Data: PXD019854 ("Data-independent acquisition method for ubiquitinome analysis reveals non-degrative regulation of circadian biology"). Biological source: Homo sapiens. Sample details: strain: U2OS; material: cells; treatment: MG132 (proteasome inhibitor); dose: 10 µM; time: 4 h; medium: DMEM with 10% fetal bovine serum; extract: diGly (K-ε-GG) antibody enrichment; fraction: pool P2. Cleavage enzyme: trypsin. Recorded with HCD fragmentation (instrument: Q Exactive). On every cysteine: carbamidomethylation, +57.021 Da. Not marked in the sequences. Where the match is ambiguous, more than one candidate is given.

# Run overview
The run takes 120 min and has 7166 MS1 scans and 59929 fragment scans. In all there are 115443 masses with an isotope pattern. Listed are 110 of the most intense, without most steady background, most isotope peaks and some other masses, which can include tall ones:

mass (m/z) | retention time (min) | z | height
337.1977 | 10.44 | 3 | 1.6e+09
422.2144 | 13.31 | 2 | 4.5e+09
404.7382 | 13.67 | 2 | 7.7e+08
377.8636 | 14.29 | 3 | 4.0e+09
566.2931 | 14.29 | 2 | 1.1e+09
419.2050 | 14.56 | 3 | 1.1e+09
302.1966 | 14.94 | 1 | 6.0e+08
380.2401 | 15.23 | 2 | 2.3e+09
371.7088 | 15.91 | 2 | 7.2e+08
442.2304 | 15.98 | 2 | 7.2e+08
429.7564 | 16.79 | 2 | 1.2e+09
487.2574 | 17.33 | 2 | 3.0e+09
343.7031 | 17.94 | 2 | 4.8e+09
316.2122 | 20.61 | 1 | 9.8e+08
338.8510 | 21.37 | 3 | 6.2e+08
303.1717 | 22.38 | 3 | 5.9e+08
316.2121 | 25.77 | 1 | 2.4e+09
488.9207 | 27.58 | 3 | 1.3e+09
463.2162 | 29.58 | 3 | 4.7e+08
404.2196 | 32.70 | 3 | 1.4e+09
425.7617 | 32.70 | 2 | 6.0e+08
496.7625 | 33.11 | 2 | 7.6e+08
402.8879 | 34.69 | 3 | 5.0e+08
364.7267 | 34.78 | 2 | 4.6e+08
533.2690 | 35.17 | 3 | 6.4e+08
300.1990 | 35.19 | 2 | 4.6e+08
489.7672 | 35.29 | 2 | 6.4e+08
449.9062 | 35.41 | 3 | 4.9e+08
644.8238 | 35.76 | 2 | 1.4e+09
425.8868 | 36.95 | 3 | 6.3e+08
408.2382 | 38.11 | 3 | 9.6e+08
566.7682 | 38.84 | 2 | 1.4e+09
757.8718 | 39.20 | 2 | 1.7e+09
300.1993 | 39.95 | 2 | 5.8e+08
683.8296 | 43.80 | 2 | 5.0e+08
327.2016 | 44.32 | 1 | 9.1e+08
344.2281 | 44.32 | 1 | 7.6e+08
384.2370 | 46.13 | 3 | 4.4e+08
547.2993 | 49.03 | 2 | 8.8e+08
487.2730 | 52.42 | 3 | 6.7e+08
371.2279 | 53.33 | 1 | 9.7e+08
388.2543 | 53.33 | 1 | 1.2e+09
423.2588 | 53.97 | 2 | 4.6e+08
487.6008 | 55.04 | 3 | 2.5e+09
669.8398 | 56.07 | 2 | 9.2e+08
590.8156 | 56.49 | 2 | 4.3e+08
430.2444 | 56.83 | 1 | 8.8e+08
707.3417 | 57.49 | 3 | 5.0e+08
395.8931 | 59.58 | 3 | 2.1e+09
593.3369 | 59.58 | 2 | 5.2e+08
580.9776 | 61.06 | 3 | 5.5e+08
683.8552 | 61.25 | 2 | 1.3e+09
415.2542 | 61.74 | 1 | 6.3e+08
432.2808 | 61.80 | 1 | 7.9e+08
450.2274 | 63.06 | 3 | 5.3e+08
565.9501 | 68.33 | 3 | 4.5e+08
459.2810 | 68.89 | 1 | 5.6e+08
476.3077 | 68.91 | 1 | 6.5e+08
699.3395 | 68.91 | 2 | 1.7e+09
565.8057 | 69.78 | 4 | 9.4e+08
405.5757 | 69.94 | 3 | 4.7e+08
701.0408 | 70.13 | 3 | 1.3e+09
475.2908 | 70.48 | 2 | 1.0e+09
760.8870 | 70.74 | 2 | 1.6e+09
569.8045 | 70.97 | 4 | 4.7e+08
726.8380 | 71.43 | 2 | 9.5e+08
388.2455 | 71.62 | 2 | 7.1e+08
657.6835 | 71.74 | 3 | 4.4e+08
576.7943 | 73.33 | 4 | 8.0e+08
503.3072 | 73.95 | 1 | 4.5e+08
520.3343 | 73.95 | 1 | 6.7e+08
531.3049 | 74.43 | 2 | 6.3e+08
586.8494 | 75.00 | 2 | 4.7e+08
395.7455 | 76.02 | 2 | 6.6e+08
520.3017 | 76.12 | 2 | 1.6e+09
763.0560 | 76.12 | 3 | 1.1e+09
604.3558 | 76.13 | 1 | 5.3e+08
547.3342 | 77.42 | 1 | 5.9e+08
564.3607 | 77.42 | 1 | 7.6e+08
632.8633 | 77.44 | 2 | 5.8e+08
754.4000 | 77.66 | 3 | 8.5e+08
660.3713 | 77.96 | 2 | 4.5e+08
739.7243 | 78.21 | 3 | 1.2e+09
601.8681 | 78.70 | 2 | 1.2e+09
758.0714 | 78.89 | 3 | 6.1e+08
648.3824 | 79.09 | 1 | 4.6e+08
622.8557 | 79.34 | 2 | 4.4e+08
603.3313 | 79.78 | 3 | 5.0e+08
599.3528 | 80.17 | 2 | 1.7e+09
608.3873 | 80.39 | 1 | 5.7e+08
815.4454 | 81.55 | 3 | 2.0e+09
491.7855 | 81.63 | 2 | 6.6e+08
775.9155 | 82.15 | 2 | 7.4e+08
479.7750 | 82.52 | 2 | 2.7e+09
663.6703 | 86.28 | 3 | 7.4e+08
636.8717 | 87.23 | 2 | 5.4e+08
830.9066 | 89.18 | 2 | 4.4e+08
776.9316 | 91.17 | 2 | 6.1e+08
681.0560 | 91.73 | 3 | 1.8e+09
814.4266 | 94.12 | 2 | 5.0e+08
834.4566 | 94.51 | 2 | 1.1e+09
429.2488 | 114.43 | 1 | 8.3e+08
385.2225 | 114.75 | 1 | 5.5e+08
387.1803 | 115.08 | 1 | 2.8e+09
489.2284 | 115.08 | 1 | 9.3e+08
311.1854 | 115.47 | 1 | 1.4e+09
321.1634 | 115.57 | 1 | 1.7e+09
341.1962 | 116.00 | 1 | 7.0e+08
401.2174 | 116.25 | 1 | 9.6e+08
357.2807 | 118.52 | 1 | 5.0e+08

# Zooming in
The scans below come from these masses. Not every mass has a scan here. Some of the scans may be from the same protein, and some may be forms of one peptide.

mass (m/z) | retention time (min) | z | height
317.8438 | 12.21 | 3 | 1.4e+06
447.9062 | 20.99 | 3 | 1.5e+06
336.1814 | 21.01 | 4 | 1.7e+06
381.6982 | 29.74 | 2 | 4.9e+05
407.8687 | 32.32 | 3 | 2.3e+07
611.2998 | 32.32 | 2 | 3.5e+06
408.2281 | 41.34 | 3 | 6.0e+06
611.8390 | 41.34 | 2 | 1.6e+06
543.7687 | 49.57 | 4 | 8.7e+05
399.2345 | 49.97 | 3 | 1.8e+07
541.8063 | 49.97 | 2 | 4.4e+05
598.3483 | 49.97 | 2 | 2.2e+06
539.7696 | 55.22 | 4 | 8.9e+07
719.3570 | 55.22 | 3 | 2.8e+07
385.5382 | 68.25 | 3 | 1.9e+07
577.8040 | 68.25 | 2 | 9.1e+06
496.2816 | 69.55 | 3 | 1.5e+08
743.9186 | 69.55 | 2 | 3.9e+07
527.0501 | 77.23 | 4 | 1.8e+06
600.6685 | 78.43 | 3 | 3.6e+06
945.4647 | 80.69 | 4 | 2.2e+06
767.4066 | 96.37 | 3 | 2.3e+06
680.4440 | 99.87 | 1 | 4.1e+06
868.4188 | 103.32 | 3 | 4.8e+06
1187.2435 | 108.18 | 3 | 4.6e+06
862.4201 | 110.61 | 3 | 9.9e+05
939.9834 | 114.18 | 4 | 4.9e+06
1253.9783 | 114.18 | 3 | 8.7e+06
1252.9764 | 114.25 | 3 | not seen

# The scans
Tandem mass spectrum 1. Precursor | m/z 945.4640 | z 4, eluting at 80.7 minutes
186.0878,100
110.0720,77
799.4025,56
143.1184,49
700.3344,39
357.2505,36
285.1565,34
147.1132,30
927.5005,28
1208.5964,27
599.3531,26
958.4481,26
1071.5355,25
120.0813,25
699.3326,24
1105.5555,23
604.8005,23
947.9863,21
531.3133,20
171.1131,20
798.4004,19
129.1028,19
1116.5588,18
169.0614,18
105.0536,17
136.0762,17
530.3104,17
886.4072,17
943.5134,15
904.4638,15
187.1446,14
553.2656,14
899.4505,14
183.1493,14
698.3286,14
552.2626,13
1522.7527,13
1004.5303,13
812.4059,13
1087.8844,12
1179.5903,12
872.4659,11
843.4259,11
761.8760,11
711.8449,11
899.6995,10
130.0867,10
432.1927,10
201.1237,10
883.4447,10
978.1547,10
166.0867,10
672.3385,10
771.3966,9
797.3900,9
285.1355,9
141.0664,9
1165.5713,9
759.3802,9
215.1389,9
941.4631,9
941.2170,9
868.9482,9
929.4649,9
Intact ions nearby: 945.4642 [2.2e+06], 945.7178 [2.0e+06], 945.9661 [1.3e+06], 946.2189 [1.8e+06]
Labelled peaks:
147.1132 → y1
357.2505 → y3
599.3531 → y5
843.4259 → y7
958.4481 → y8
1071.5355 → y9
1208.5964 → y10
604.8005 → y10++
1522.7527 → y14
761.8760 → y14++
812.4059 → y15++
868.9482 → y16++
904.4638 → y17++
947.9863 → y18++
1004.5303 → y19++
1105.5555 → y21++
978.1547 → y27+++
1116.5588 → y31+++
1165.5713 → y32+++
186.0878 → b2
285.1565 → b3
432.1927 → b4
711.8449 → b13++
886.4072 → b16++
129.1028 → y1-H2O
130.0867 → y1-NH3
169.0614 → b2-NH3
929.4649 → p-CH4SO++++
941.2170 → p-NH3++++
187.1446 → int(LT-CO)
201.1237 → int(SL)
215.1389 → int(LT)
285.1355 → int(HF)
110.0720 → imm H
120.0813 → imm F
941.4631 → p-NH3++++ iso1
Candidate: ANVM(ox)SSQLHSLTHFSDISALTGGTVHLDEDQNPIK 0.99
Source protein: Neuroguidin (NGDN, Q8NEJ9)

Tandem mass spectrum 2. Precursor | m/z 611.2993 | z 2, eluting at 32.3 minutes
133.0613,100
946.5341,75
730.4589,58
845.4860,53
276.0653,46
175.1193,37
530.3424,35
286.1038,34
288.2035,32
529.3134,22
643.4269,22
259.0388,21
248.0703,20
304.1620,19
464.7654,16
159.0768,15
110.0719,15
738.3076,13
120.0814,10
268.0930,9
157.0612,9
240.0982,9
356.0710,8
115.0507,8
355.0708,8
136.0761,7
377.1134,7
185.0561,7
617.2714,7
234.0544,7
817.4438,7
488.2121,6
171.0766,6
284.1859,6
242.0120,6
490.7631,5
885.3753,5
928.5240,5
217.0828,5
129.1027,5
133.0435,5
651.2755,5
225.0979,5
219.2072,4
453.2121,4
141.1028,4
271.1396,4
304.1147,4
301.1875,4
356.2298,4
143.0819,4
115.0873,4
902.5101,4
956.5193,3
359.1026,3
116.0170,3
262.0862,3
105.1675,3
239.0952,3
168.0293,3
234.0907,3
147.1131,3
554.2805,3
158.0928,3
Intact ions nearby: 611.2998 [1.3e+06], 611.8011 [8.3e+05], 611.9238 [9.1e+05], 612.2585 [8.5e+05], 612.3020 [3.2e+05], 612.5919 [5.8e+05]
Labelled peaks:
175.1193 → y1
288.2035 → y2
530.3424 → y3
643.4269 → y4
730.4589 → y5
845.4860 → y6
946.5341 → y7
276.0653 → b2
377.1134 → b3
158.0928 → y1-NH3
928.5240 → y7-H2O
464.7654 → y7-H2O++
359.1026 → b3-H2O
248.0703 → a2
217.0828 → int(TD)
234.0907 → int(CT-CO)
262.0862 → int(CT)
286.1038 → int(TDS-H2O)
304.1147 → int(TDS)
356.2298 → int(LK(gg))
133.0435 → imm C(cam)
Candidate: DCTDSLK(gg)LR 0.99
Source protein: Transmembrane protein 131 (TMEM131, Q92545)

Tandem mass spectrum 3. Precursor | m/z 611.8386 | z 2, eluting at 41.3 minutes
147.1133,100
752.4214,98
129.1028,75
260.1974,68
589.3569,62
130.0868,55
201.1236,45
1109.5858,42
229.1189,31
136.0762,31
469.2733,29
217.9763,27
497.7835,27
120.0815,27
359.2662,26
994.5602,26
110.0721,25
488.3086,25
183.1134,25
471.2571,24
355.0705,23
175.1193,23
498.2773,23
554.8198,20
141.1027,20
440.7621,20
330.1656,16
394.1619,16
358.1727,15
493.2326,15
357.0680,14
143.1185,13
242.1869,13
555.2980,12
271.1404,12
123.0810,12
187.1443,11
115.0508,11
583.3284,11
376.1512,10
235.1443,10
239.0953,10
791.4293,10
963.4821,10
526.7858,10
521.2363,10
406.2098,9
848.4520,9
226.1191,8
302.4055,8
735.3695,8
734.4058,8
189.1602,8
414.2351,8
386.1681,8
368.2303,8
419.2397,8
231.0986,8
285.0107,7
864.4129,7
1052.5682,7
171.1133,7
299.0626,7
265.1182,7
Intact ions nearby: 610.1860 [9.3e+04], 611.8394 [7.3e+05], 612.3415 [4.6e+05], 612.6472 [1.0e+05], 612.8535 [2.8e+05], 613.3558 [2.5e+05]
Labelled peaks:
147.1133 → y1
260.1974 → y2
359.2662 → y3
488.3086 → y4
589.3569 → y5
752.4214 → y6
994.5602 → y7
497.7835 → y7++
1109.5858 → y8
555.2980 → y8++
229.1189 → b2
471.2571 → b3
735.3695 → b5
864.4129 → b6
963.4821 → b7
129.1028 → y1-H2O
130.0868 → y1-NH3
242.1869 → y2-H2O
734.4058 → y6-H2O
201.1236 → a2
231.0986 → int(TE)
265.1182 → int(YT)
330.1656 → int(TEV)
358.1727 → int(DK(gg))
376.1512 → int(YTE-H2O)
394.1619 → int(YTE)
406.2098 → int(K(gg)Y)
493.2326 → int(YTEV)
521.2363 → int(DK(gg)Y)
136.0762 → imm Y
Candidate: IDK(gg)YTEVLK 0.99
Source protein: Large ribosomal subunit protein uL13 (RPL13A, P40429)

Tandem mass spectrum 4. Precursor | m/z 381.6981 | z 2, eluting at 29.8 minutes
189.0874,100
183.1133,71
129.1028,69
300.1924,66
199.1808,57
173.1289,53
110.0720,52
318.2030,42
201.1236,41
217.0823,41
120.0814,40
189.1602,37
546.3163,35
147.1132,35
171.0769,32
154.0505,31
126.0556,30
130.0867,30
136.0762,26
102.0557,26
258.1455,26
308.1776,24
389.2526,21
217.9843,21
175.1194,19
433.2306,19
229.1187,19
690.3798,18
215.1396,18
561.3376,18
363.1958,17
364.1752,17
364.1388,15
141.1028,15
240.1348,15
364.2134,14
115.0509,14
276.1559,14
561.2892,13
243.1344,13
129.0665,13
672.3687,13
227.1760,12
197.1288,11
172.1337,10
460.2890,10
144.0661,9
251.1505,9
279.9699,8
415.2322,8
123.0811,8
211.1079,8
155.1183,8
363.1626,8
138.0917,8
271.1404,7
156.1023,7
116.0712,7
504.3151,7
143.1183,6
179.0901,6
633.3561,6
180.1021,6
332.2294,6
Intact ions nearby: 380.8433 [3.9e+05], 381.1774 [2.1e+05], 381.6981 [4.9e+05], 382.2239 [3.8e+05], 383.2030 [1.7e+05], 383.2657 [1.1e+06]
Labelled peaks: -
Candidate: unidentified

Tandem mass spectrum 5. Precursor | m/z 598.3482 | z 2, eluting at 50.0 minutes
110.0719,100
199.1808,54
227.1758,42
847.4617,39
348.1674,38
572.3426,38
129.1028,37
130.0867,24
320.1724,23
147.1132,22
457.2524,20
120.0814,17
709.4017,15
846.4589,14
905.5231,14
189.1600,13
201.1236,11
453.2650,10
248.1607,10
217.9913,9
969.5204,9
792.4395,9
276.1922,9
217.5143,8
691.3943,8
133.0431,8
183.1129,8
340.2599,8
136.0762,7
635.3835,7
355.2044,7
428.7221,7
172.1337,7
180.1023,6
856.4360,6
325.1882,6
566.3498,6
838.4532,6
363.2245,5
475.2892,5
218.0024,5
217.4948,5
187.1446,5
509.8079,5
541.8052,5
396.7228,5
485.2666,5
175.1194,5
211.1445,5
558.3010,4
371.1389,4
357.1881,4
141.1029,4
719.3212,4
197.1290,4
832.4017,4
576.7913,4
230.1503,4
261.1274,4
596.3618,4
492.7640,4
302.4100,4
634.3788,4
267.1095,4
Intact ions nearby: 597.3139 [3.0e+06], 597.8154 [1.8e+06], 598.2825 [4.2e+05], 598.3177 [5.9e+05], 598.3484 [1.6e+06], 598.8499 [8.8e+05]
Labelled peaks:
147.1132 → y1
248.1607 → y2
475.2892 → y4
572.3426 → y5
709.4017 → y6
355.2044 → y6++
856.4360 → y7
428.7221 → y7++
969.5204 → y8
485.2666 → y8++
541.8052 → y9++
227.1758 → b2
340.2599 → b3
129.1028 → y1-H2O
130.0867 → y1-NH3
230.1503 → y2-H2O
691.3943 → y6-H2O
792.4395 → y7-CH4SO
396.7228 → y7-CH4SO++
905.5231 → y8-CH4SO
453.2650 → y8-CH4SO++
509.8079 → y9-CH4SO++
199.1808 → a2
566.3498 → p-CH4SO++
261.1274 → int(LM(ox))
325.1882 → int(PNL)
110.0719 → imm H
Candidate: LLLM(ox)HPNLTK 0.99
Source protein: Transmembrane protein 214 (TMEM214, Q6NUQ4)

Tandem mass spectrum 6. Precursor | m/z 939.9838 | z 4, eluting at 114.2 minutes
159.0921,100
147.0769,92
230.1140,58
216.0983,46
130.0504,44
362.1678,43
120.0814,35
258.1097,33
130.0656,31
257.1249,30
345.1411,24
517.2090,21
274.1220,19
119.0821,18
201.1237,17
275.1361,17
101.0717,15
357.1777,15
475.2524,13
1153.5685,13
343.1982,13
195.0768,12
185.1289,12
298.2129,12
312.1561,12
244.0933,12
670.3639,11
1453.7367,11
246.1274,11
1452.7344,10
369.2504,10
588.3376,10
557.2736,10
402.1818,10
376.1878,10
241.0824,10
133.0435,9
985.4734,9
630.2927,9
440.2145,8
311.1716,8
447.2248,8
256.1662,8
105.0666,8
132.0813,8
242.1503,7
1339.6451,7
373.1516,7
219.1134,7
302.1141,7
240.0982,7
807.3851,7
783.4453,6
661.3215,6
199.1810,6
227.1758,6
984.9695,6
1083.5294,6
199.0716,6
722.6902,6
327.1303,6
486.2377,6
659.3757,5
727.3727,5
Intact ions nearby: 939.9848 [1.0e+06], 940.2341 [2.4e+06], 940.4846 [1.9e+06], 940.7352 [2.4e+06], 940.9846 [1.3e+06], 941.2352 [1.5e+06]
Labelled peaks:
147.0769 → y1
275.1361 → y2
362.1678 → y3
475.2524 → y4
588.3376 → y5
659.3757 → y6
230.1140 → b2
343.1982 → b3
1153.5685 → b10
1339.6451 → b11
1452.7344 → b12
984.9695 → b16++
130.0504 → y1-NH3
257.1249 → y2-H2O
258.1097 → y2-NH3
345.1411 → y3-NH3
661.3215 → b11-H2O++
1083.5294 → b18-NH3++
185.1289 → int(AL)
199.1810 → int(LI-CO)
201.1237 → int(LS)
216.0983 → int(SQ)
219.1134 → int(AF)
227.1758 → int(LI)
242.1503 → int(QL)
244.0933 → int(QD)
246.1274 → int(LC-CO)
256.1662 → int(ALA)
274.1220 → int(LC)
298.2129 → int(LAL)
302.1141 → int(DW)
357.1777 → int(LQD)
369.2504 → int(ALAL)
373.1516 → int(DWA)
376.1878 → int(FLD)
402.1818 → int(CLQ)
447.2248 → int(AFLD)
486.2377 → int(LDWA)
517.2090 → int(CLQD)
101.0717 → imm Q
120.0814 → imm F
133.0435 → imm C(cam)
159.0921 → imm W
985.4734 → b16++ iso1
1453.7367 → b12 iso1
Candidate: TQLSEAVHWTWLCLQDITVAFLDWALALISQQ 0.90
Source protein: Transmembrane protein 214 (TMEM214, Q6NUQ4)

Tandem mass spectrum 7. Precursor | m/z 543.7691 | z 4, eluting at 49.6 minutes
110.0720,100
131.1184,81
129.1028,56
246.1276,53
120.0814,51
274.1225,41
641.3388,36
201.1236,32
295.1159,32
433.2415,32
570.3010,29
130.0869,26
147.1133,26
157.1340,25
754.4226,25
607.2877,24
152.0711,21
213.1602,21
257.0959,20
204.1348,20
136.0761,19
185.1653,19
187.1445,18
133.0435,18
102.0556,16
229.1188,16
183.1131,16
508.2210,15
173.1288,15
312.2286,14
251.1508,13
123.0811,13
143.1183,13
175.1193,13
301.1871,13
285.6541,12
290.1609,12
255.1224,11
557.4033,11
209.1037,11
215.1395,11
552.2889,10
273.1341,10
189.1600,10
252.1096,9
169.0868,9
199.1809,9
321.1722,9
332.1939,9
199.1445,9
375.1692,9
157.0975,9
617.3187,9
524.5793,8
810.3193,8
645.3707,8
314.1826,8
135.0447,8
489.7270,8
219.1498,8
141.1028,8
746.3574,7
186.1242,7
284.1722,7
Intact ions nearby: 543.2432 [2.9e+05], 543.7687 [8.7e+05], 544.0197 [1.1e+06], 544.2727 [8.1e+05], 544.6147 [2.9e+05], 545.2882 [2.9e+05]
Labelled peaks:
147.1133 → y1
204.1348 → y2
332.1939 → y3
433.2415 → y4
570.3010 → y5
285.6541 → y5++
641.3388 → y6
321.1722 → y6++
754.4226 → y7
524.5793 → y14+++
274.1225 → b2
129.1028 → y1-H2O
130.0869 → y1-NH3
186.1242 → y2-H2O
314.1826 → y3-H2O
552.2889 → y5-H2O
246.1276 → a2
375.1692 → int(CLT)
102.0556 → imm E
110.0720 → imm H
133.0435 → imm C(cam)
136.0761 → imm Y
Candidate: LCLTLH(ox)NNEGSYLAHTQGK 0.65; else none of these 0.35
Source protein: Splicing factor 3A subunit 2 (SF3A2, Q15428), if the peptide is right

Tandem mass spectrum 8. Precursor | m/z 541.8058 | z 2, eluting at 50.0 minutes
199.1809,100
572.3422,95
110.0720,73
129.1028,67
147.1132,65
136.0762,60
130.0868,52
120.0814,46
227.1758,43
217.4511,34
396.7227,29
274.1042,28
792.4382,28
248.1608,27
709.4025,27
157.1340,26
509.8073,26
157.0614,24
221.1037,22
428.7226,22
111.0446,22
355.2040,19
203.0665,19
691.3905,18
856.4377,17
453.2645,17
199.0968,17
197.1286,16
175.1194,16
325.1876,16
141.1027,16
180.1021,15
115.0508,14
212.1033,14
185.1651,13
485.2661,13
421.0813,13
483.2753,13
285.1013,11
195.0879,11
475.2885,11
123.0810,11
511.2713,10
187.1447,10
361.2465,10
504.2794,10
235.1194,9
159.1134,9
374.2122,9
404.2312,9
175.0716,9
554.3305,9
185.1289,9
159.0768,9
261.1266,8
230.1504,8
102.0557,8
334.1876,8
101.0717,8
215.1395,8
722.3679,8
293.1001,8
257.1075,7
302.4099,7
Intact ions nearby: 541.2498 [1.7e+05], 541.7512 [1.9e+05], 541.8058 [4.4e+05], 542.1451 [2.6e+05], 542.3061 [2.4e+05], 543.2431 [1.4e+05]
Against scan 5, the neutral mass is about 113.08 Da lighter. The two peak together, so the shorter may have broken off the longer in the ion source. The peaks in common include scan 5's y2, y4, y5, y6, y6++, y7, y7++ and y8++.
Labelled peaks:
147.1132 → y1
248.1608 → y2
361.2465 → y3
475.2885 → y4
572.3422 → y5
709.4025 → y6
355.2040 → y6++
856.4377 → y7
428.7226 → y7++
485.2661 → y8++
227.1758 → b2
374.2122 → b3
511.2713 → b4
722.3679 → b6
129.1028 → y1-H2O
130.0868 → y1-NH3
230.1504 → y2-H2O
554.3305 → y5-H2O
691.3905 → y6-H2O
792.4382 → y7-CH4SO
396.7227 → y7-CH4SO++
453.2645 → y8-CH4SO++
199.1809 → a2
483.2753 → a4
509.8073 → p-CH4SO++
187.1447 → int(LT-CO)
197.1286 → int(LT-H2O)
212.1033 → int(PN)
215.1395 → int(LT)
235.1194 → int(HP)
257.1075 → int(M(ox)H-CO)
261.1266 → int(LM(ox))
285.1013 → int(M(ox)H)
325.1876 → int(PNL)
110.0720 → imm H
Candidate: LLM(ox)HPNLTK 0.99
Source protein: Transmembrane protein 214 (TMEM214, Q6NUQ4)

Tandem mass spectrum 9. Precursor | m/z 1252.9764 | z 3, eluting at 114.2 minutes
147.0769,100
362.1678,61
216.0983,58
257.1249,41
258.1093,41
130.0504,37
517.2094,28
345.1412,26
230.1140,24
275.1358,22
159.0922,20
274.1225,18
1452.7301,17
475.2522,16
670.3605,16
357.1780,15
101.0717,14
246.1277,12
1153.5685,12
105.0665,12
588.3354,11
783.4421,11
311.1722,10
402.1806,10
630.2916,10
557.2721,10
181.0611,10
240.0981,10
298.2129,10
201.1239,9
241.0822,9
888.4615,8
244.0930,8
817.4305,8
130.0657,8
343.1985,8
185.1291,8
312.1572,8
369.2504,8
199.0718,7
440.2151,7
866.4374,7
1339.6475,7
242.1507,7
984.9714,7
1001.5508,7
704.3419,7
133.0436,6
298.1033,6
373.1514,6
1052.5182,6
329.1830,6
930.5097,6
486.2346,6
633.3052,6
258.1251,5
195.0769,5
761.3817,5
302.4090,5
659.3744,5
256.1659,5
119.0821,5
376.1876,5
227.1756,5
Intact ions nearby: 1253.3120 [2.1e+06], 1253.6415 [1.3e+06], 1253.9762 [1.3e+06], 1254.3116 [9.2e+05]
Same neutral mass as scan 6, at another charge and at about the same time. Recurring here: that scan's b12, b16++, y1, y2, y3, y4, y5 and y6.
Labelled peaks:
147.0769 → y1
275.1358 → y2
362.1678 → y3
475.2522 → y4
588.3354 → y5
659.3744 → y6
230.1140 → b2
343.1985 → b3
866.4374 → b8
1052.5182 → b9
1153.5685 → b10
1339.6475 → b11
1452.7301 → b12
984.9714 → b16++
130.0504 → y1-NH3
257.1249 → y2-H2O
258.1093 → y2-NH3
345.1412 → y3-NH3
185.1291 → int(AL)
201.1239 → int(LS)
216.0983 → int(SQ)
227.1756 → int(LI)
242.1507 → int(QL)
244.0930 → int(QD)
246.1277 → int(LC-CO)
256.1659 → int(ALA)
258.1251 → int(WA)
274.1225 → int(LC)
298.2129 → int(LAL)
311.1722 → int(QLS-H2O)
329.1830 → int(QLS)
357.1780 → int(LQD)
369.2504 → int(ALAL)
373.1514 → int(DWA)
376.1876 → int(FLD)
402.1806 → int(CLQ)
486.2346 → int(LDWA)
517.2094 → int(CLQD)
101.0717 → imm Q
133.0436 → imm C(cam)
159.0922 → imm W
Candidate: TQLSEAVHWTWLCLQDITVAFLDWALALISQQ 0.90
Source protein: Transmembrane protein 214 (TMEM214, Q6NUQ4)

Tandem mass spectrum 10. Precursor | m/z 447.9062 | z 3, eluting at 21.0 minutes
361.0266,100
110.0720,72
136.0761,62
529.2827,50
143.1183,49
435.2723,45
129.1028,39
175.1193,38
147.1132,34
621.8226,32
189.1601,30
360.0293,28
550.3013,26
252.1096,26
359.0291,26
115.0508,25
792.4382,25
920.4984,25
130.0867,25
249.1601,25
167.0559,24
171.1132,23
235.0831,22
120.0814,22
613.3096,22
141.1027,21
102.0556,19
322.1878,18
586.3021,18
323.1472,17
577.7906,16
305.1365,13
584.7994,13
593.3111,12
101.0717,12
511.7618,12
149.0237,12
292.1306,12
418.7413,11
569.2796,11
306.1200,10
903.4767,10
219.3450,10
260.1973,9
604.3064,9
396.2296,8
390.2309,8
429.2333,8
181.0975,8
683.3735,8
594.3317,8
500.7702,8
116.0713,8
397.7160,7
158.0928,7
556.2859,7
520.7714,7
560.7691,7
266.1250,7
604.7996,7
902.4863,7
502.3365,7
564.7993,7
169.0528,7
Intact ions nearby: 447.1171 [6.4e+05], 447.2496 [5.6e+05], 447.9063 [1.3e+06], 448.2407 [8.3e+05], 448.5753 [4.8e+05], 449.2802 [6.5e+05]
Labelled peaks:
175.1193 → y1
322.1878 → y2
435.2723 → y3
550.3013 → y4
792.4382 → y5
920.4984 → y6
529.2827 → y7++
586.3021 → y8++
621.8226 → y9++
171.1132 → b2
158.0928 → y1-NH3
902.4863 → y6-H2O
903.4767 → y6-NH3
520.7714 → y7-NH3++
577.7906 → y8-NH3++
613.3096 → y9-NH3++
143.1183 → a2
323.1472 → int(ANH)
101.0717 → imm Q
110.0720 → imm H
120.0814 → imm F
Candidate: VANHQK(gg)DLFR 0.99
Source protein: 7-dehydrocholesterol reductase (DHCR7, Q9UBM7)

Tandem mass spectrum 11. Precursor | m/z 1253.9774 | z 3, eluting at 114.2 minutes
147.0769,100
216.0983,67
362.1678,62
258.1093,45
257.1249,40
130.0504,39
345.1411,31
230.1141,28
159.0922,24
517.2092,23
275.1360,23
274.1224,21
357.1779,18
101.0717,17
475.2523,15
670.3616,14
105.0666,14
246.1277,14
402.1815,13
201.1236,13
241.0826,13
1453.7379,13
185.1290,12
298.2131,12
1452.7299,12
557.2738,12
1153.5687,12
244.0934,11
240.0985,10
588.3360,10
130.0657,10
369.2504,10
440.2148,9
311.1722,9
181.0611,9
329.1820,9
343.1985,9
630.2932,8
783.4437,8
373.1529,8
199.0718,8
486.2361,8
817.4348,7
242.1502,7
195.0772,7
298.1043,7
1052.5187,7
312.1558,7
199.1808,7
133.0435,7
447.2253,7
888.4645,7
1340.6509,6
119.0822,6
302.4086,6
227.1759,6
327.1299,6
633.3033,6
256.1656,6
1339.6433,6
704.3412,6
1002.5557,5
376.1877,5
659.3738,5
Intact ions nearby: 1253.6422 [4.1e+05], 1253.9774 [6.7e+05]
Labelled peaks:
147.0769 → y1
275.1360 → y2
362.1678 → y3
475.2523 → y4
588.3360 → y5
659.3738 → y6
230.1141 → b2
343.1985 → b3
1052.5187 → b9
1153.5687 → b10
1339.6433 → b11
1452.7299 → b12
130.0504 → y1-NH3
257.1249 → y2-H2O
258.1093 → y2-NH3
345.1411 → y3-NH3
185.1290 → int(AL)
199.1808 → int(LI-CO)
201.1236 → int(LS)
216.0983 → int(SQ)
227.1759 → int(LI)
242.1502 → int(QL)
244.0934 → int(QD)
246.1277 → int(LC-CO)
256.1656 → int(ALA)
274.1224 → int(LC)
298.2131 → int(LAL)
311.1722 → int(QLS-H2O)
329.1820 → int(QLS)
357.1779 → int(LQD)
369.2504 → int(ALAL)
373.1529 → int(DWA)
376.1877 → int(FLD)
402.1815 → int(CLQ)
447.2253 → int(AFLD)
486.2361 → int(LDWA)
517.2092 → int(CLQD)
101.0717 → imm Q
133.0435 → imm C(cam)
159.0922 → imm W
1340.6509 → b11 iso1
1453.7379 → b12 iso1
Candidate: TQLSEAVHWTWLCLQDITVAFLDWALALISQQ as its M+3 isotope 0.85; else none of these 0.15
Source protein: Transmembrane protein 214 (TMEM214, Q6NUQ4)

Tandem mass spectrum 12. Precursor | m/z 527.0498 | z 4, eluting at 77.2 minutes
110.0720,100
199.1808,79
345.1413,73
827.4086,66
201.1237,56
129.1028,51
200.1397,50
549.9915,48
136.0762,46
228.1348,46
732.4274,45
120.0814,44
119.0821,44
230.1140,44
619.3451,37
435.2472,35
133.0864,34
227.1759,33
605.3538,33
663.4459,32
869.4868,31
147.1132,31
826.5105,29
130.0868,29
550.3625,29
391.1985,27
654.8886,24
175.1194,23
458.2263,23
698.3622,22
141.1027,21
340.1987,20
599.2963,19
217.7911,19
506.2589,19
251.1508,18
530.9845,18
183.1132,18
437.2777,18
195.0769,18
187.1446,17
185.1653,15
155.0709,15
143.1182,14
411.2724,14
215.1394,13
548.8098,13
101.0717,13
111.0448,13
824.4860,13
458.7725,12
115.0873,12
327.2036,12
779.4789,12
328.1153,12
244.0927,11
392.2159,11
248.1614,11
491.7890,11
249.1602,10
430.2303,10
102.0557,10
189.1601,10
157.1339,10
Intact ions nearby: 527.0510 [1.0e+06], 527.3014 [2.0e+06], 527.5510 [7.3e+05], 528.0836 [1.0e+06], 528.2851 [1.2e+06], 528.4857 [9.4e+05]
Labelled peaks:
147.1132 → y1
248.1614 → y2
392.2159 → y4
506.2589 → y5
619.3451 → y6
732.4274 → y7
869.4868 → y8
435.2472 → y8++
491.7890 → y9++
548.8098 → y10++
605.3538 → y11++
654.8886 → y12++
824.4860 → y14++
549.9915 → y14+++
230.1140 → b2
345.1413 → b3
458.2263 → b4
129.1028 → y1-H2O
130.0868 → y1-NH3
328.1153 → b3-NH3
430.2303 → a4
327.2036 → int(VLN)
779.4789 → int(PK(gg)VLNL)
101.0717 → imm Q
110.0720 → imm H
Candidate: TQDLPK(gg)VLNLHLLNSGTK 0.99
Source protein: Transmembrane protein 131 (TMEM131, Q92545)

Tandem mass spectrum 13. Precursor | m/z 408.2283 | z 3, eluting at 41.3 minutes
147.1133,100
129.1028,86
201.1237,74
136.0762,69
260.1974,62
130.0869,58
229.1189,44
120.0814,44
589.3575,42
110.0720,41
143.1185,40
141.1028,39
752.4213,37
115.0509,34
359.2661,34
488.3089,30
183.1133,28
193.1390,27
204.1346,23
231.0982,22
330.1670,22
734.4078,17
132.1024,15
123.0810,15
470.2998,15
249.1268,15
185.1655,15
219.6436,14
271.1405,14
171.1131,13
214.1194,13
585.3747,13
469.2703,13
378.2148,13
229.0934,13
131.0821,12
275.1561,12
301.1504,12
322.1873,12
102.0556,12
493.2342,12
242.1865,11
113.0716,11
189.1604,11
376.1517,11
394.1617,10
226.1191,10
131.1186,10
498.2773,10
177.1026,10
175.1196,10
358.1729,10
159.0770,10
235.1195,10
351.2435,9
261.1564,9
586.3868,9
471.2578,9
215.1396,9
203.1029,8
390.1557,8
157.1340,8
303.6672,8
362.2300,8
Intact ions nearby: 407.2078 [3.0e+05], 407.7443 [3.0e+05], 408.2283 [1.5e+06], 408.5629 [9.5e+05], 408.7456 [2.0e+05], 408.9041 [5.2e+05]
Same neutral mass as scan 3, at another charge and at about the same time. Recurring here: that scan's b2, b3, y1, y2, y3, y4, y5 and y6.
Labelled peaks:
147.1133 → y1
260.1974 → y2
359.2661 → y3
488.3089 → y4
589.3575 → y5
752.4213 → y6
229.1189 → b2
471.2578 → b3
129.1028 → y1-H2O
130.0869 → y1-NH3
242.1865 → y2-H2O
470.2998 → y4-H2O
734.4078 → y6-H2O
201.1237 → a2
203.1029 → int(TE-CO)
231.0982 → int(TE)
330.1670 → int(TEV)
358.1729 → int(DK(gg))
376.1517 → int(YTE-H2O)
394.1617 → int(YTE)
493.2342 → int(YTEV)
102.0556 → imm E
136.0762 → imm Y
Candidate: IDK(gg)YTEVLK 0.99
Source protein: Large ribosomal subunit protein uL13 (RPL13A, P40429)

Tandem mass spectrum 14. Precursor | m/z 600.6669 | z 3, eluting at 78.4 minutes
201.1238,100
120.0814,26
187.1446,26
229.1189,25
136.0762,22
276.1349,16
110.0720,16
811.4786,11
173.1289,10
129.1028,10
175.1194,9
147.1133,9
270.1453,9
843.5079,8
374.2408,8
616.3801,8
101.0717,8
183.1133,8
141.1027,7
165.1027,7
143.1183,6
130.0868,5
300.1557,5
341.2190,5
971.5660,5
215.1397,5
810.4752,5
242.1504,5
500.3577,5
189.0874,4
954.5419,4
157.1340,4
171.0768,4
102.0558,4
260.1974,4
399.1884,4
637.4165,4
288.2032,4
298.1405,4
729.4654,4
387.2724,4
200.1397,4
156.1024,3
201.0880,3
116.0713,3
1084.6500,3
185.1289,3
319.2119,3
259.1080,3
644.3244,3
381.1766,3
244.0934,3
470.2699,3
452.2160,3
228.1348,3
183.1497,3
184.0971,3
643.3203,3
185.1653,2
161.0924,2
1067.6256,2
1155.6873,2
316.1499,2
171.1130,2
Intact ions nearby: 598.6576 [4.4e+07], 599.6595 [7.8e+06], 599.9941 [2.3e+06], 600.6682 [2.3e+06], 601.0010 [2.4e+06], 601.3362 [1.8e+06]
Labelled peaks:
147.1133 → y1
260.1974 → y2
374.2408 → y3
616.3801 → y4
729.4654 → y5
843.5079 → y6
971.5660 → y7
1084.6500 → y8
1155.6873 → y9
229.1189 → b2
316.1499 → b3
129.1028 → y1-H2O
130.0868 → y1-NH3
954.5419 → y7-NH3
1067.6256 → y8-NH3
298.1405 → b3-H2O
399.1884 → b4-H2O
201.1238 → a2
300.1557 → int(VEA)
470.2699 → int(NLK(gg))
101.0717 → imm Q
102.0558 → imm E
Candidate: DLSTVEALQNLK(gg)NLK 0.99
Source protein: Acidic leucine-rich nuclear phosphoprotein 32 family member E (ANP32E, Q9BTT0)

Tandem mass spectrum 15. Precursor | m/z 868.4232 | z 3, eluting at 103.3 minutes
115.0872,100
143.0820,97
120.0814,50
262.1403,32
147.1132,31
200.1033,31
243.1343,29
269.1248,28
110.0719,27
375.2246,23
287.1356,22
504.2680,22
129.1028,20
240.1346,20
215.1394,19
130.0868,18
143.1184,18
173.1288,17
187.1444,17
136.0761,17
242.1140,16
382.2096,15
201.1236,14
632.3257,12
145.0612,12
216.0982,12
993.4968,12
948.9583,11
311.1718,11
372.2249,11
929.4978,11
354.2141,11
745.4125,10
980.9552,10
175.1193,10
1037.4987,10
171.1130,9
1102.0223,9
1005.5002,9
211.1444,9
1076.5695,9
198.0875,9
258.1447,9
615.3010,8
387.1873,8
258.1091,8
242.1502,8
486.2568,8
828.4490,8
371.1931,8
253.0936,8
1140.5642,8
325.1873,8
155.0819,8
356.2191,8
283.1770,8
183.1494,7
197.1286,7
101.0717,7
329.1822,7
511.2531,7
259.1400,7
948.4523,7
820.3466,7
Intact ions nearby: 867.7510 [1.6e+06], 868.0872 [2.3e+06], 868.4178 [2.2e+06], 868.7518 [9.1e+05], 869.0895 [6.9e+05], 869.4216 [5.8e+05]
Labelled peaks:
147.1132 → y1
262.1403 → y2
375.2246 → y3
504.2680 → y4
632.3257 → y5
745.4125 → y6
993.4968 → y8
1140.5642 → y9
143.0820 → b2
200.1033 → b3
287.1356 → b4
129.1028 → y1-H2O
130.0868 → y1-NH3
486.2568 → y4-H2O
615.3010 → y5-NH3
828.4490 → y7-CH4SO
929.4978 → y8-CH4SO
1076.5695 → y9-CH4SO
269.1248 → b4-H2O
382.2096 → b5-H2O
511.2531 → b6-H2O
115.0872 → a2
259.1400 → a4
145.0612 → int(GS)
173.1288 → int(SL-CO)
198.0875 → int(AGS-H2O)
201.1236 → int(SL)
215.1394 → int(LE-CO)
216.0982 → int(AGS)
240.1346 → int(GSL-H2O)
242.1502 → int(LQ)
243.1343 → int(LE)
253.0936 → int(DH)
258.1091 → int(QE)
258.1447 → int(GSL)
329.1822 → int(AGSL)
356.2191 → int(LEL)
371.1931 → int(LQE)
387.1873 → int(GSLE)
101.0717 → imm Q
110.0719 → imm H
120.0814 → imm F
Candidate: AAGSLELFFDHCLFTM(ox)LQELDK as its M+2 isotope 0.99
Source protein: Transmembrane protein 214 (TMEM214, Q6NUQ4)

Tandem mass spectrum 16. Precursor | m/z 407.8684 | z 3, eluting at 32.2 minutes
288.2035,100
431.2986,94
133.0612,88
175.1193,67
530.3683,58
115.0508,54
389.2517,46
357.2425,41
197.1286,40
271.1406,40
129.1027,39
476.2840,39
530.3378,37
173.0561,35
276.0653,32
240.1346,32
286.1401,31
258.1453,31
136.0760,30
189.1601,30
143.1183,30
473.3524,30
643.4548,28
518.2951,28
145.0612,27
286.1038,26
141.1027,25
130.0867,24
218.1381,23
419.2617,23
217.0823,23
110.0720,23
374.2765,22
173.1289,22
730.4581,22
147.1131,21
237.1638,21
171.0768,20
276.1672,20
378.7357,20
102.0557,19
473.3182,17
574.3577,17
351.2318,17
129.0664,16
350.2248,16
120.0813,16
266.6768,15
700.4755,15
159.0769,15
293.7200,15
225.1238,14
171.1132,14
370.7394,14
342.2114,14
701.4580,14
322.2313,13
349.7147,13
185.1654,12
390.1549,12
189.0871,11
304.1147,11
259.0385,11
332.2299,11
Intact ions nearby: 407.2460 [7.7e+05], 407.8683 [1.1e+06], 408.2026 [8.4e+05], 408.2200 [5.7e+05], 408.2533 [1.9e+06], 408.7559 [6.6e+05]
Same neutral mass as scan 2, at another charge and at about the same time. Shared peaks include that scan's b2, y1, y2, y3 and y5.
Labelled peaks:
175.1193 → y1
288.2035 → y2
530.3378 → y3
730.4581 → y5
276.0653 → b2
Candidate: DCTDSLK(gg)LR 0.90
Source protein: Transmembrane protein 131 (TMEM131, Q92545)

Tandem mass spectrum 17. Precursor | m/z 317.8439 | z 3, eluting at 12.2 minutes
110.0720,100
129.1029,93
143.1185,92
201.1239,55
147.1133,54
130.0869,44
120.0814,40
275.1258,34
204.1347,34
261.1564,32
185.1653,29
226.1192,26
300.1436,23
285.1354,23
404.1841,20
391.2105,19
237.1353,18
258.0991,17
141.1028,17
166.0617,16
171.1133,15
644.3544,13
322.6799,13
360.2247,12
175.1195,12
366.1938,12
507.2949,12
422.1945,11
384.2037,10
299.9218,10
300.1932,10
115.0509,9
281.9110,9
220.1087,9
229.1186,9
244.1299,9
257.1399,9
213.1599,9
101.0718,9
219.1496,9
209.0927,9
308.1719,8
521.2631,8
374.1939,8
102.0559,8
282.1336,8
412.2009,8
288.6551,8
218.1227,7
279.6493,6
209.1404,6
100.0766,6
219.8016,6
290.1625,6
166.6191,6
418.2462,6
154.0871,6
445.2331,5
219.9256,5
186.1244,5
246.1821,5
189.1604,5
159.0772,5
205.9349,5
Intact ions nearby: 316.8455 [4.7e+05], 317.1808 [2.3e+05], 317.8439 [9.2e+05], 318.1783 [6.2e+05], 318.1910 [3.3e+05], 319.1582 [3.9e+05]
Labelled peaks:
147.1133 → y1
261.1564 → y2
360.2247 → y3
507.2949 → y4
644.3544 → y5
322.6799 → y5++
391.2105 → y6++
171.1133 → b2
308.1719 → b3
445.2331 → b4
129.1029 → y1-H2O
130.0869 → y1-NH3
244.1299 → y2-NH3
290.1625 → b3-H2O
143.1185 → a2
209.1404 → int(VH-CO)
237.1353 → int(VH)
257.1399 → int(HF-CO)
275.1258 → int(HH)
285.1354 → int(HF)
374.1939 → int(VHH)
384.2037 → int(HFV)
422.1945 → int(HHF)
521.2631 → int(VHHF)
110.0720 → imm H
120.0814 → imm F
Candidate: AVHHFVNK 0.99
Source protein: Pseudouridylate synthase PUS7L (PUS7L, Q9H0K6)

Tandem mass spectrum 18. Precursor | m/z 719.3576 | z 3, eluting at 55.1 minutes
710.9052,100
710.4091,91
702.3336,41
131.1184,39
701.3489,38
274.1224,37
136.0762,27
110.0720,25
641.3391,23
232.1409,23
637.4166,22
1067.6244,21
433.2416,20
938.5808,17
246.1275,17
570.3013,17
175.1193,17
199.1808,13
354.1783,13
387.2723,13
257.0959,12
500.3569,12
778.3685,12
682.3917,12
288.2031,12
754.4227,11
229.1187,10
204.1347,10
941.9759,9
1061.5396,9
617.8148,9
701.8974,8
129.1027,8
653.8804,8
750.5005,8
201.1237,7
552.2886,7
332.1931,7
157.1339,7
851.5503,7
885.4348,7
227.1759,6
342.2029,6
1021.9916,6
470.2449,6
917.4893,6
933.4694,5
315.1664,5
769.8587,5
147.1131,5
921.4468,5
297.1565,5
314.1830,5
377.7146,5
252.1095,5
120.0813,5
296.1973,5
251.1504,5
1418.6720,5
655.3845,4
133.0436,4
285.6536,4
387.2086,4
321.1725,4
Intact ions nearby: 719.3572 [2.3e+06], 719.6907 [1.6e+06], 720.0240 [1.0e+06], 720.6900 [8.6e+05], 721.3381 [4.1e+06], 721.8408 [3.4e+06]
Labelled peaks:
147.1131 → y1
204.1347 → y2
332.1931 → y3
433.2416 → y4
570.3013 → y5
285.6536 → y5++
641.3391 → y6
321.1725 → y6++
754.4227 → y7
377.7146 → y7++
917.4893 → y8
1061.5396 → y10
1418.6720 → y13
778.3685 → y14++
885.4348 → y16++
941.9759 → y17++
1021.9916 → y18++
274.1224 → b2
387.2086 → b3
129.1027 → y1-H2O
314.1830 → y3-H2O
315.1664 → y3-NH3
552.2886 → y5-H2O
769.8587 → y14-NH3++
933.4694 → y17-NH3++
470.2449 → b4-H2O
246.1275 → a2
110.0720 → imm H
133.0436 → imm C(cam)
136.0762 → imm Y
Candidate: LCLTLHNNEGSYLAHTQGK 0.99
Source protein: Splicing factor 3A subunit 2 (SF3A2, Q15428)

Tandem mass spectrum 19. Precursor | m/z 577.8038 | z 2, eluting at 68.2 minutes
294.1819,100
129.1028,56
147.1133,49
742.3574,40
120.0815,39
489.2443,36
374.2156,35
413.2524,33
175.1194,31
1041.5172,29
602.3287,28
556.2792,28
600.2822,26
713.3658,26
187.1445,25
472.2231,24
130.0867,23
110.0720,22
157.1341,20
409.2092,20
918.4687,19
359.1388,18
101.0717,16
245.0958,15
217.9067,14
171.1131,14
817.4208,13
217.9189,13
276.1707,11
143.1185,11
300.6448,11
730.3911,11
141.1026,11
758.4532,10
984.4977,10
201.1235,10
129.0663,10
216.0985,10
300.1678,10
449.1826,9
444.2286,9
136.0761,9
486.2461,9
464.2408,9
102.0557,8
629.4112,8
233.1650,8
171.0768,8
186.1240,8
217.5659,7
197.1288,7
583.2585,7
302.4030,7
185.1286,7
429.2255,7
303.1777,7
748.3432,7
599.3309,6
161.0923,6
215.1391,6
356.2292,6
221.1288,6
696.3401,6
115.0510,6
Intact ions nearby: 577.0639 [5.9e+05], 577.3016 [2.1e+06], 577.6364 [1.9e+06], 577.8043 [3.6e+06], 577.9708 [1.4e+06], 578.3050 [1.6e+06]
Labelled peaks:
147.1133 → y1
294.1819 → y2
409.2092 → y3
556.2792 → y4
742.3574 → y5
984.4977 → y6
1041.5172 → y7
171.1131 → b2
413.2524 → b3
599.3309 → b4
300.1678 → b4++
129.1028 → y1-H2O
130.0867 → y1-NH3
276.1707 → y2-H2O
143.1185 → a2
449.1826 → int(WFD)
486.2461 → int(GK(gg)W)
120.0815 → imm F
Candidate: IGK(gg)WFDFK 0.99
Source protein: 7-dehydrocholesterol reductase (DHCR7, Q9UBM7)

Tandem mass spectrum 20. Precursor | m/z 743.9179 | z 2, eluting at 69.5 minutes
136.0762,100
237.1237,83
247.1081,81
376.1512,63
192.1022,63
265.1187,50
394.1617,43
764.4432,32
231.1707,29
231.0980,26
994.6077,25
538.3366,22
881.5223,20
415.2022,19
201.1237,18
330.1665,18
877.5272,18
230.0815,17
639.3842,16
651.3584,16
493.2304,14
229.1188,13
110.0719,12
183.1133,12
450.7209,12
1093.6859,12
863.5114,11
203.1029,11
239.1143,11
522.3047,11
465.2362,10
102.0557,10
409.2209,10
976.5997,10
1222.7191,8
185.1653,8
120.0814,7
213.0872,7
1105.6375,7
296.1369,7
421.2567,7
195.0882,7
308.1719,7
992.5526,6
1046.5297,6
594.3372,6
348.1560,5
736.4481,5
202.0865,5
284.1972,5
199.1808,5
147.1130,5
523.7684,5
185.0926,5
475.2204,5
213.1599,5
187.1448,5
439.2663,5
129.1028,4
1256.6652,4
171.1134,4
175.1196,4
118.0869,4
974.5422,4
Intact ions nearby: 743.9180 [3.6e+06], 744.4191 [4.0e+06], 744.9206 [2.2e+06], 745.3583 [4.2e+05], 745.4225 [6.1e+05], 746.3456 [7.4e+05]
Labelled peaks:
118.0869 → y1
231.1707 → y2
538.3366 → y5
639.3842 → y6
881.5223 → y7
994.6077 → y8
1222.7191 → y10
265.1187 → b2
394.1617 → b3
493.2304 → b4
1256.6652 → b10
213.1599 → y2-H2O
863.5114 → y7-H2O
976.5997 → y8-H2O
247.1081 → b2-H2O
376.1512 → b3-H2O
475.2204 → b4-H2O
237.1237 → a2
465.2362 → a4
171.1134 → int(GL)
195.0882 → int(HG)
201.1237 → int(EV-CO)
203.1029 → int(TE-CO)
213.0872 → int(TE-H2O)
229.1188 → int(EV)
231.0980 → int(TE)
239.1143 → int(TH)
284.1972 → int(GLL)
296.1369 → int(THG)
308.1719 → int(HGL)
330.1665 → int(TEV)
409.2209 → int(THGL)
421.2567 → int(HGLL)
594.3372 → int(LK(gg)TH)
102.0557 → imm E
110.0719 → imm H
136.0762 → imm Y
Candidate: YTEVLK(gg)THGLLV 0.99
Source protein: Large ribosomal subunit protein uL13 (RPL13A, P40429)

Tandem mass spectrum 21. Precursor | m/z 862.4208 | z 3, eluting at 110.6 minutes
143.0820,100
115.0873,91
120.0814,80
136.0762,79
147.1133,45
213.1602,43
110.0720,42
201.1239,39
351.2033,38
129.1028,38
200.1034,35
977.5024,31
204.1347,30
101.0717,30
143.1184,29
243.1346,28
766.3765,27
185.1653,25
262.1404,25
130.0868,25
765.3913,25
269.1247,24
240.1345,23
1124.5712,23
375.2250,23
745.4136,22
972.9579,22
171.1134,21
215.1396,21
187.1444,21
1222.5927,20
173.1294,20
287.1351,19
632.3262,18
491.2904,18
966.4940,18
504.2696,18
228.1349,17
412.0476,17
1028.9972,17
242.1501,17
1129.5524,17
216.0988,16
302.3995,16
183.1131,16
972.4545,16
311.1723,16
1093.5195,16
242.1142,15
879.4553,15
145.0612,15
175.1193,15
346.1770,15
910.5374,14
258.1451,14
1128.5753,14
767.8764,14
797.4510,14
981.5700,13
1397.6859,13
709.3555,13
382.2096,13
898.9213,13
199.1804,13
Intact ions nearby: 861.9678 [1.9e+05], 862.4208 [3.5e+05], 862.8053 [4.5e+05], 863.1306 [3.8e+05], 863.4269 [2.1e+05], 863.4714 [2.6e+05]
Labelled peaks:
147.1133 → y1
262.1404 → y2
375.2250 → y3
504.2696 → y4
632.3262 → y5
745.4136 → y6
977.5024 → y8
1124.5712 → y9
1397.6859 → y11
767.8764 → y12++
898.9213 → y14++
972.4545 → y15++
1028.9972 → y16++
1093.5195 → y17++
143.0820 → b2
200.1034 → b3
287.1351 → b4
129.1028 → y1-H2O
130.0868 → y1-NH3
269.1247 → b4-H2O
382.2096 → b5-H2O
115.0873 → a2
145.0612 → int(GS)
173.1294 → int(SL-CO)
183.1131 → int(SL-H2O)
201.1239 → int(SL)
215.1396 → int(LE-CO)
216.0988 → int(AGS)
240.1345 → int(GSL-H2O)
242.1501 → int(LQ)
243.1346 → int(LE)
258.1451 → int(GSL)
101.0717 → imm Q
110.0720 → imm H
120.0814 → imm F
972.9579 → y15++ iso1
Candidate: AAGSLELFFDHCLFTMLQELDK 0.99
Source protein: Transmembrane protein 214 (TMEM214, Q6NUQ4)

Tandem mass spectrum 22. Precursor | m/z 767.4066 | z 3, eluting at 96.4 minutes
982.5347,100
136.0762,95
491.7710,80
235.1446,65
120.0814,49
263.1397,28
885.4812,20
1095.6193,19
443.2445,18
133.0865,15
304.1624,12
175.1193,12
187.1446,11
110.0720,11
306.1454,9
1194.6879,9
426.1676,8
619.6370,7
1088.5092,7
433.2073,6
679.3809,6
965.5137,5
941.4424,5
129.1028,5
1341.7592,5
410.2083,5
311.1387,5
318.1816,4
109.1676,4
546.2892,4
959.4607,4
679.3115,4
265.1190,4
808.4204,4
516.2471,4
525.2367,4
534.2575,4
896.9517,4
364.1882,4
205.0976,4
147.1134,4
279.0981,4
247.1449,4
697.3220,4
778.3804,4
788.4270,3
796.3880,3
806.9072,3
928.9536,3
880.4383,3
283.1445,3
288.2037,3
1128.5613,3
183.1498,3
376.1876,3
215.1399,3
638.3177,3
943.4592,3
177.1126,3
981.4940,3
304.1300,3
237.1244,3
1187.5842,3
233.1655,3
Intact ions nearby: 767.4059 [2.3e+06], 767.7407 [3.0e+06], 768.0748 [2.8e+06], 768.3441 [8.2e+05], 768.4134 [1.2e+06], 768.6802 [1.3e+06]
Labelled peaks:
175.1193 → y1
304.1624 → y2
433.2073 → y3
546.2892 → y4
788.4270 → y5
885.4812 → y6
443.2445 → y6++
982.5347 → y7
491.7710 → y7++
1095.6193 → y8
1194.6879 → y9
1341.7592 → y10
263.1397 → b2
364.1882 → b3
796.3880 → b7
959.4607 → b8
965.5137 → y7-NH3
778.3804 → b7-H2O
941.4424 → b8-H2O
1088.5092 → b9-H2O
1187.5842 → b10-H2O
235.1446 → a2
205.0976 → int(GF)
237.1244 → int(YT-CO)
247.1449 → int(FV)
265.1190 → int(YT)
279.0981 → int(DY)
283.1445 → int(YF-CO)
306.1454 → int(TGF)
311.1387 → int(YF)
318.1816 → int(GFL)
376.1876 → int(FLD)
410.2083 → int(YFV)
426.1676 → int(DYF)
525.2367 → int(DYFV)
679.3809 → int(PPK(gg)IE)
808.4204 → int(PPK(gg)IEE)
120.0814 → imm F
136.0762 → imm Y
Candidate: VYTGFLDYFVLPPK(gg)IEER 0.99
Source protein: Transmembrane protein 131 (TMEM131, Q92545)

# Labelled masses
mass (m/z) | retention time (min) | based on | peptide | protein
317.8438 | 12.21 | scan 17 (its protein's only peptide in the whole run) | AVHHFVNK | PUS7L (rests on one peptide)
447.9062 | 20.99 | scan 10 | VANHQK(gg)DLFR | DHCR7
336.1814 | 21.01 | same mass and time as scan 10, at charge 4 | VANHQK(gg)DLFR | DHCR7
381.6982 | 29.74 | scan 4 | unknown | -
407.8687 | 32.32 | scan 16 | DCTDSLK(gg)LR | TMEM131
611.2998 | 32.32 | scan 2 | DCTDSLK(gg)LR | TMEM131
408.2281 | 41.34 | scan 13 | IDK(gg)YTEVLK | RPL13A
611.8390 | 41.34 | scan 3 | IDK(gg)YTEVLK | RPL13A
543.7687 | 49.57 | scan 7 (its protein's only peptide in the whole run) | LCLTLH(ox)NNEGSYLAHTQGK (uncertain) | SF3A2, if the peptide is right (rests on one peptide)
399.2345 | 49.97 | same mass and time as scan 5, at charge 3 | LLLM(ox)HPNLTK | TMEM214
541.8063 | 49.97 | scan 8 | LLM(ox)HPNLTK | TMEM214
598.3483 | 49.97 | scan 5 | LLLM(ox)HPNLTK | TMEM214
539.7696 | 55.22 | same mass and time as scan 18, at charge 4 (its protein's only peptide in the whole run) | LCLTLHNNEGSYLAHTQGK | SF3A2 (rests on one peptide)
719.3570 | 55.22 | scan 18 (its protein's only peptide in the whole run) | LCLTLHNNEGSYLAHTQGK | SF3A2 (rests on one peptide)
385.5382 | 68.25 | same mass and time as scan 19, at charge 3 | IGK(gg)WFDFK | DHCR7
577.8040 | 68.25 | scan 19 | IGK(gg)WFDFK | DHCR7
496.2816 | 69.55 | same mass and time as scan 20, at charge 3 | YTEVLK(gg)THGLLV | RPL13A
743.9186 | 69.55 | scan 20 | YTEVLK(gg)THGLLV | RPL13A
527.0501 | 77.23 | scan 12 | TQDLPK(gg)VLNLHLLNSGTK | TMEM131
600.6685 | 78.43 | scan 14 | DLSTVEALQNLK(gg)NLK | ANP32E
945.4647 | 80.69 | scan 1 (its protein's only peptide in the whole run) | ANVM(ox)SSQLHSLTHFSDISALTGGTVHLDEDQNPIK | NGDN (rests on one peptide)
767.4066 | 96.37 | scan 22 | VYTGFLDYFVLPPK(gg)IEER | TMEM131
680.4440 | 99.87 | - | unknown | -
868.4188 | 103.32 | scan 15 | AAGSLELFFDHCLFTM(ox)LQELDK as its M+2 isotope | TMEM214
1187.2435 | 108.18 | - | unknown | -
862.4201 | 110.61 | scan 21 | AAGSLELFFDHCLFTMLQELDK | TMEM214
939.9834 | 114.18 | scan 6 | TQLSEAVHWTWLCLQDITVAFLDWALALISQQ | TMEM214
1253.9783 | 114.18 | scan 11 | TQLSEAVHWTWLCLQDITVAFLDWALALISQQ as its M+3 isotope | TMEM214
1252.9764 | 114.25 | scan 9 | TQLSEAVHWTWLCLQDITVAFLDWALALISQQ | TMEM214

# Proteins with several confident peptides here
- Scans 2, 12, 16 and 22: 3 peptides of Transmembrane protein 131 (TMEM131, Q92545). These scans cover residues 336-353, 533-550 and 1001-1009 of its 1883 residues.
- Scans 3, 13 and 20: 2 peptides of Large ribosomal subunit protein uL13 (RPL13A, P40429). These scans cover residues 189-203 of its 203 residues.
- Scans 5, 6, 8, 9, 11, 15 and 21: 4 peptides of Transmembrane protein 214 (TMEM214, Q6NUQ4). These scans cover residues 189-210, 301-310 and 658-689 of its 689 residues.
- Scans 10 and 19: 2 peptides of 7-dehydrocholesterol reductase (DHCR7, Q9UBM7). These scans cover residues 229-236 and 353-362 of its 475 residues.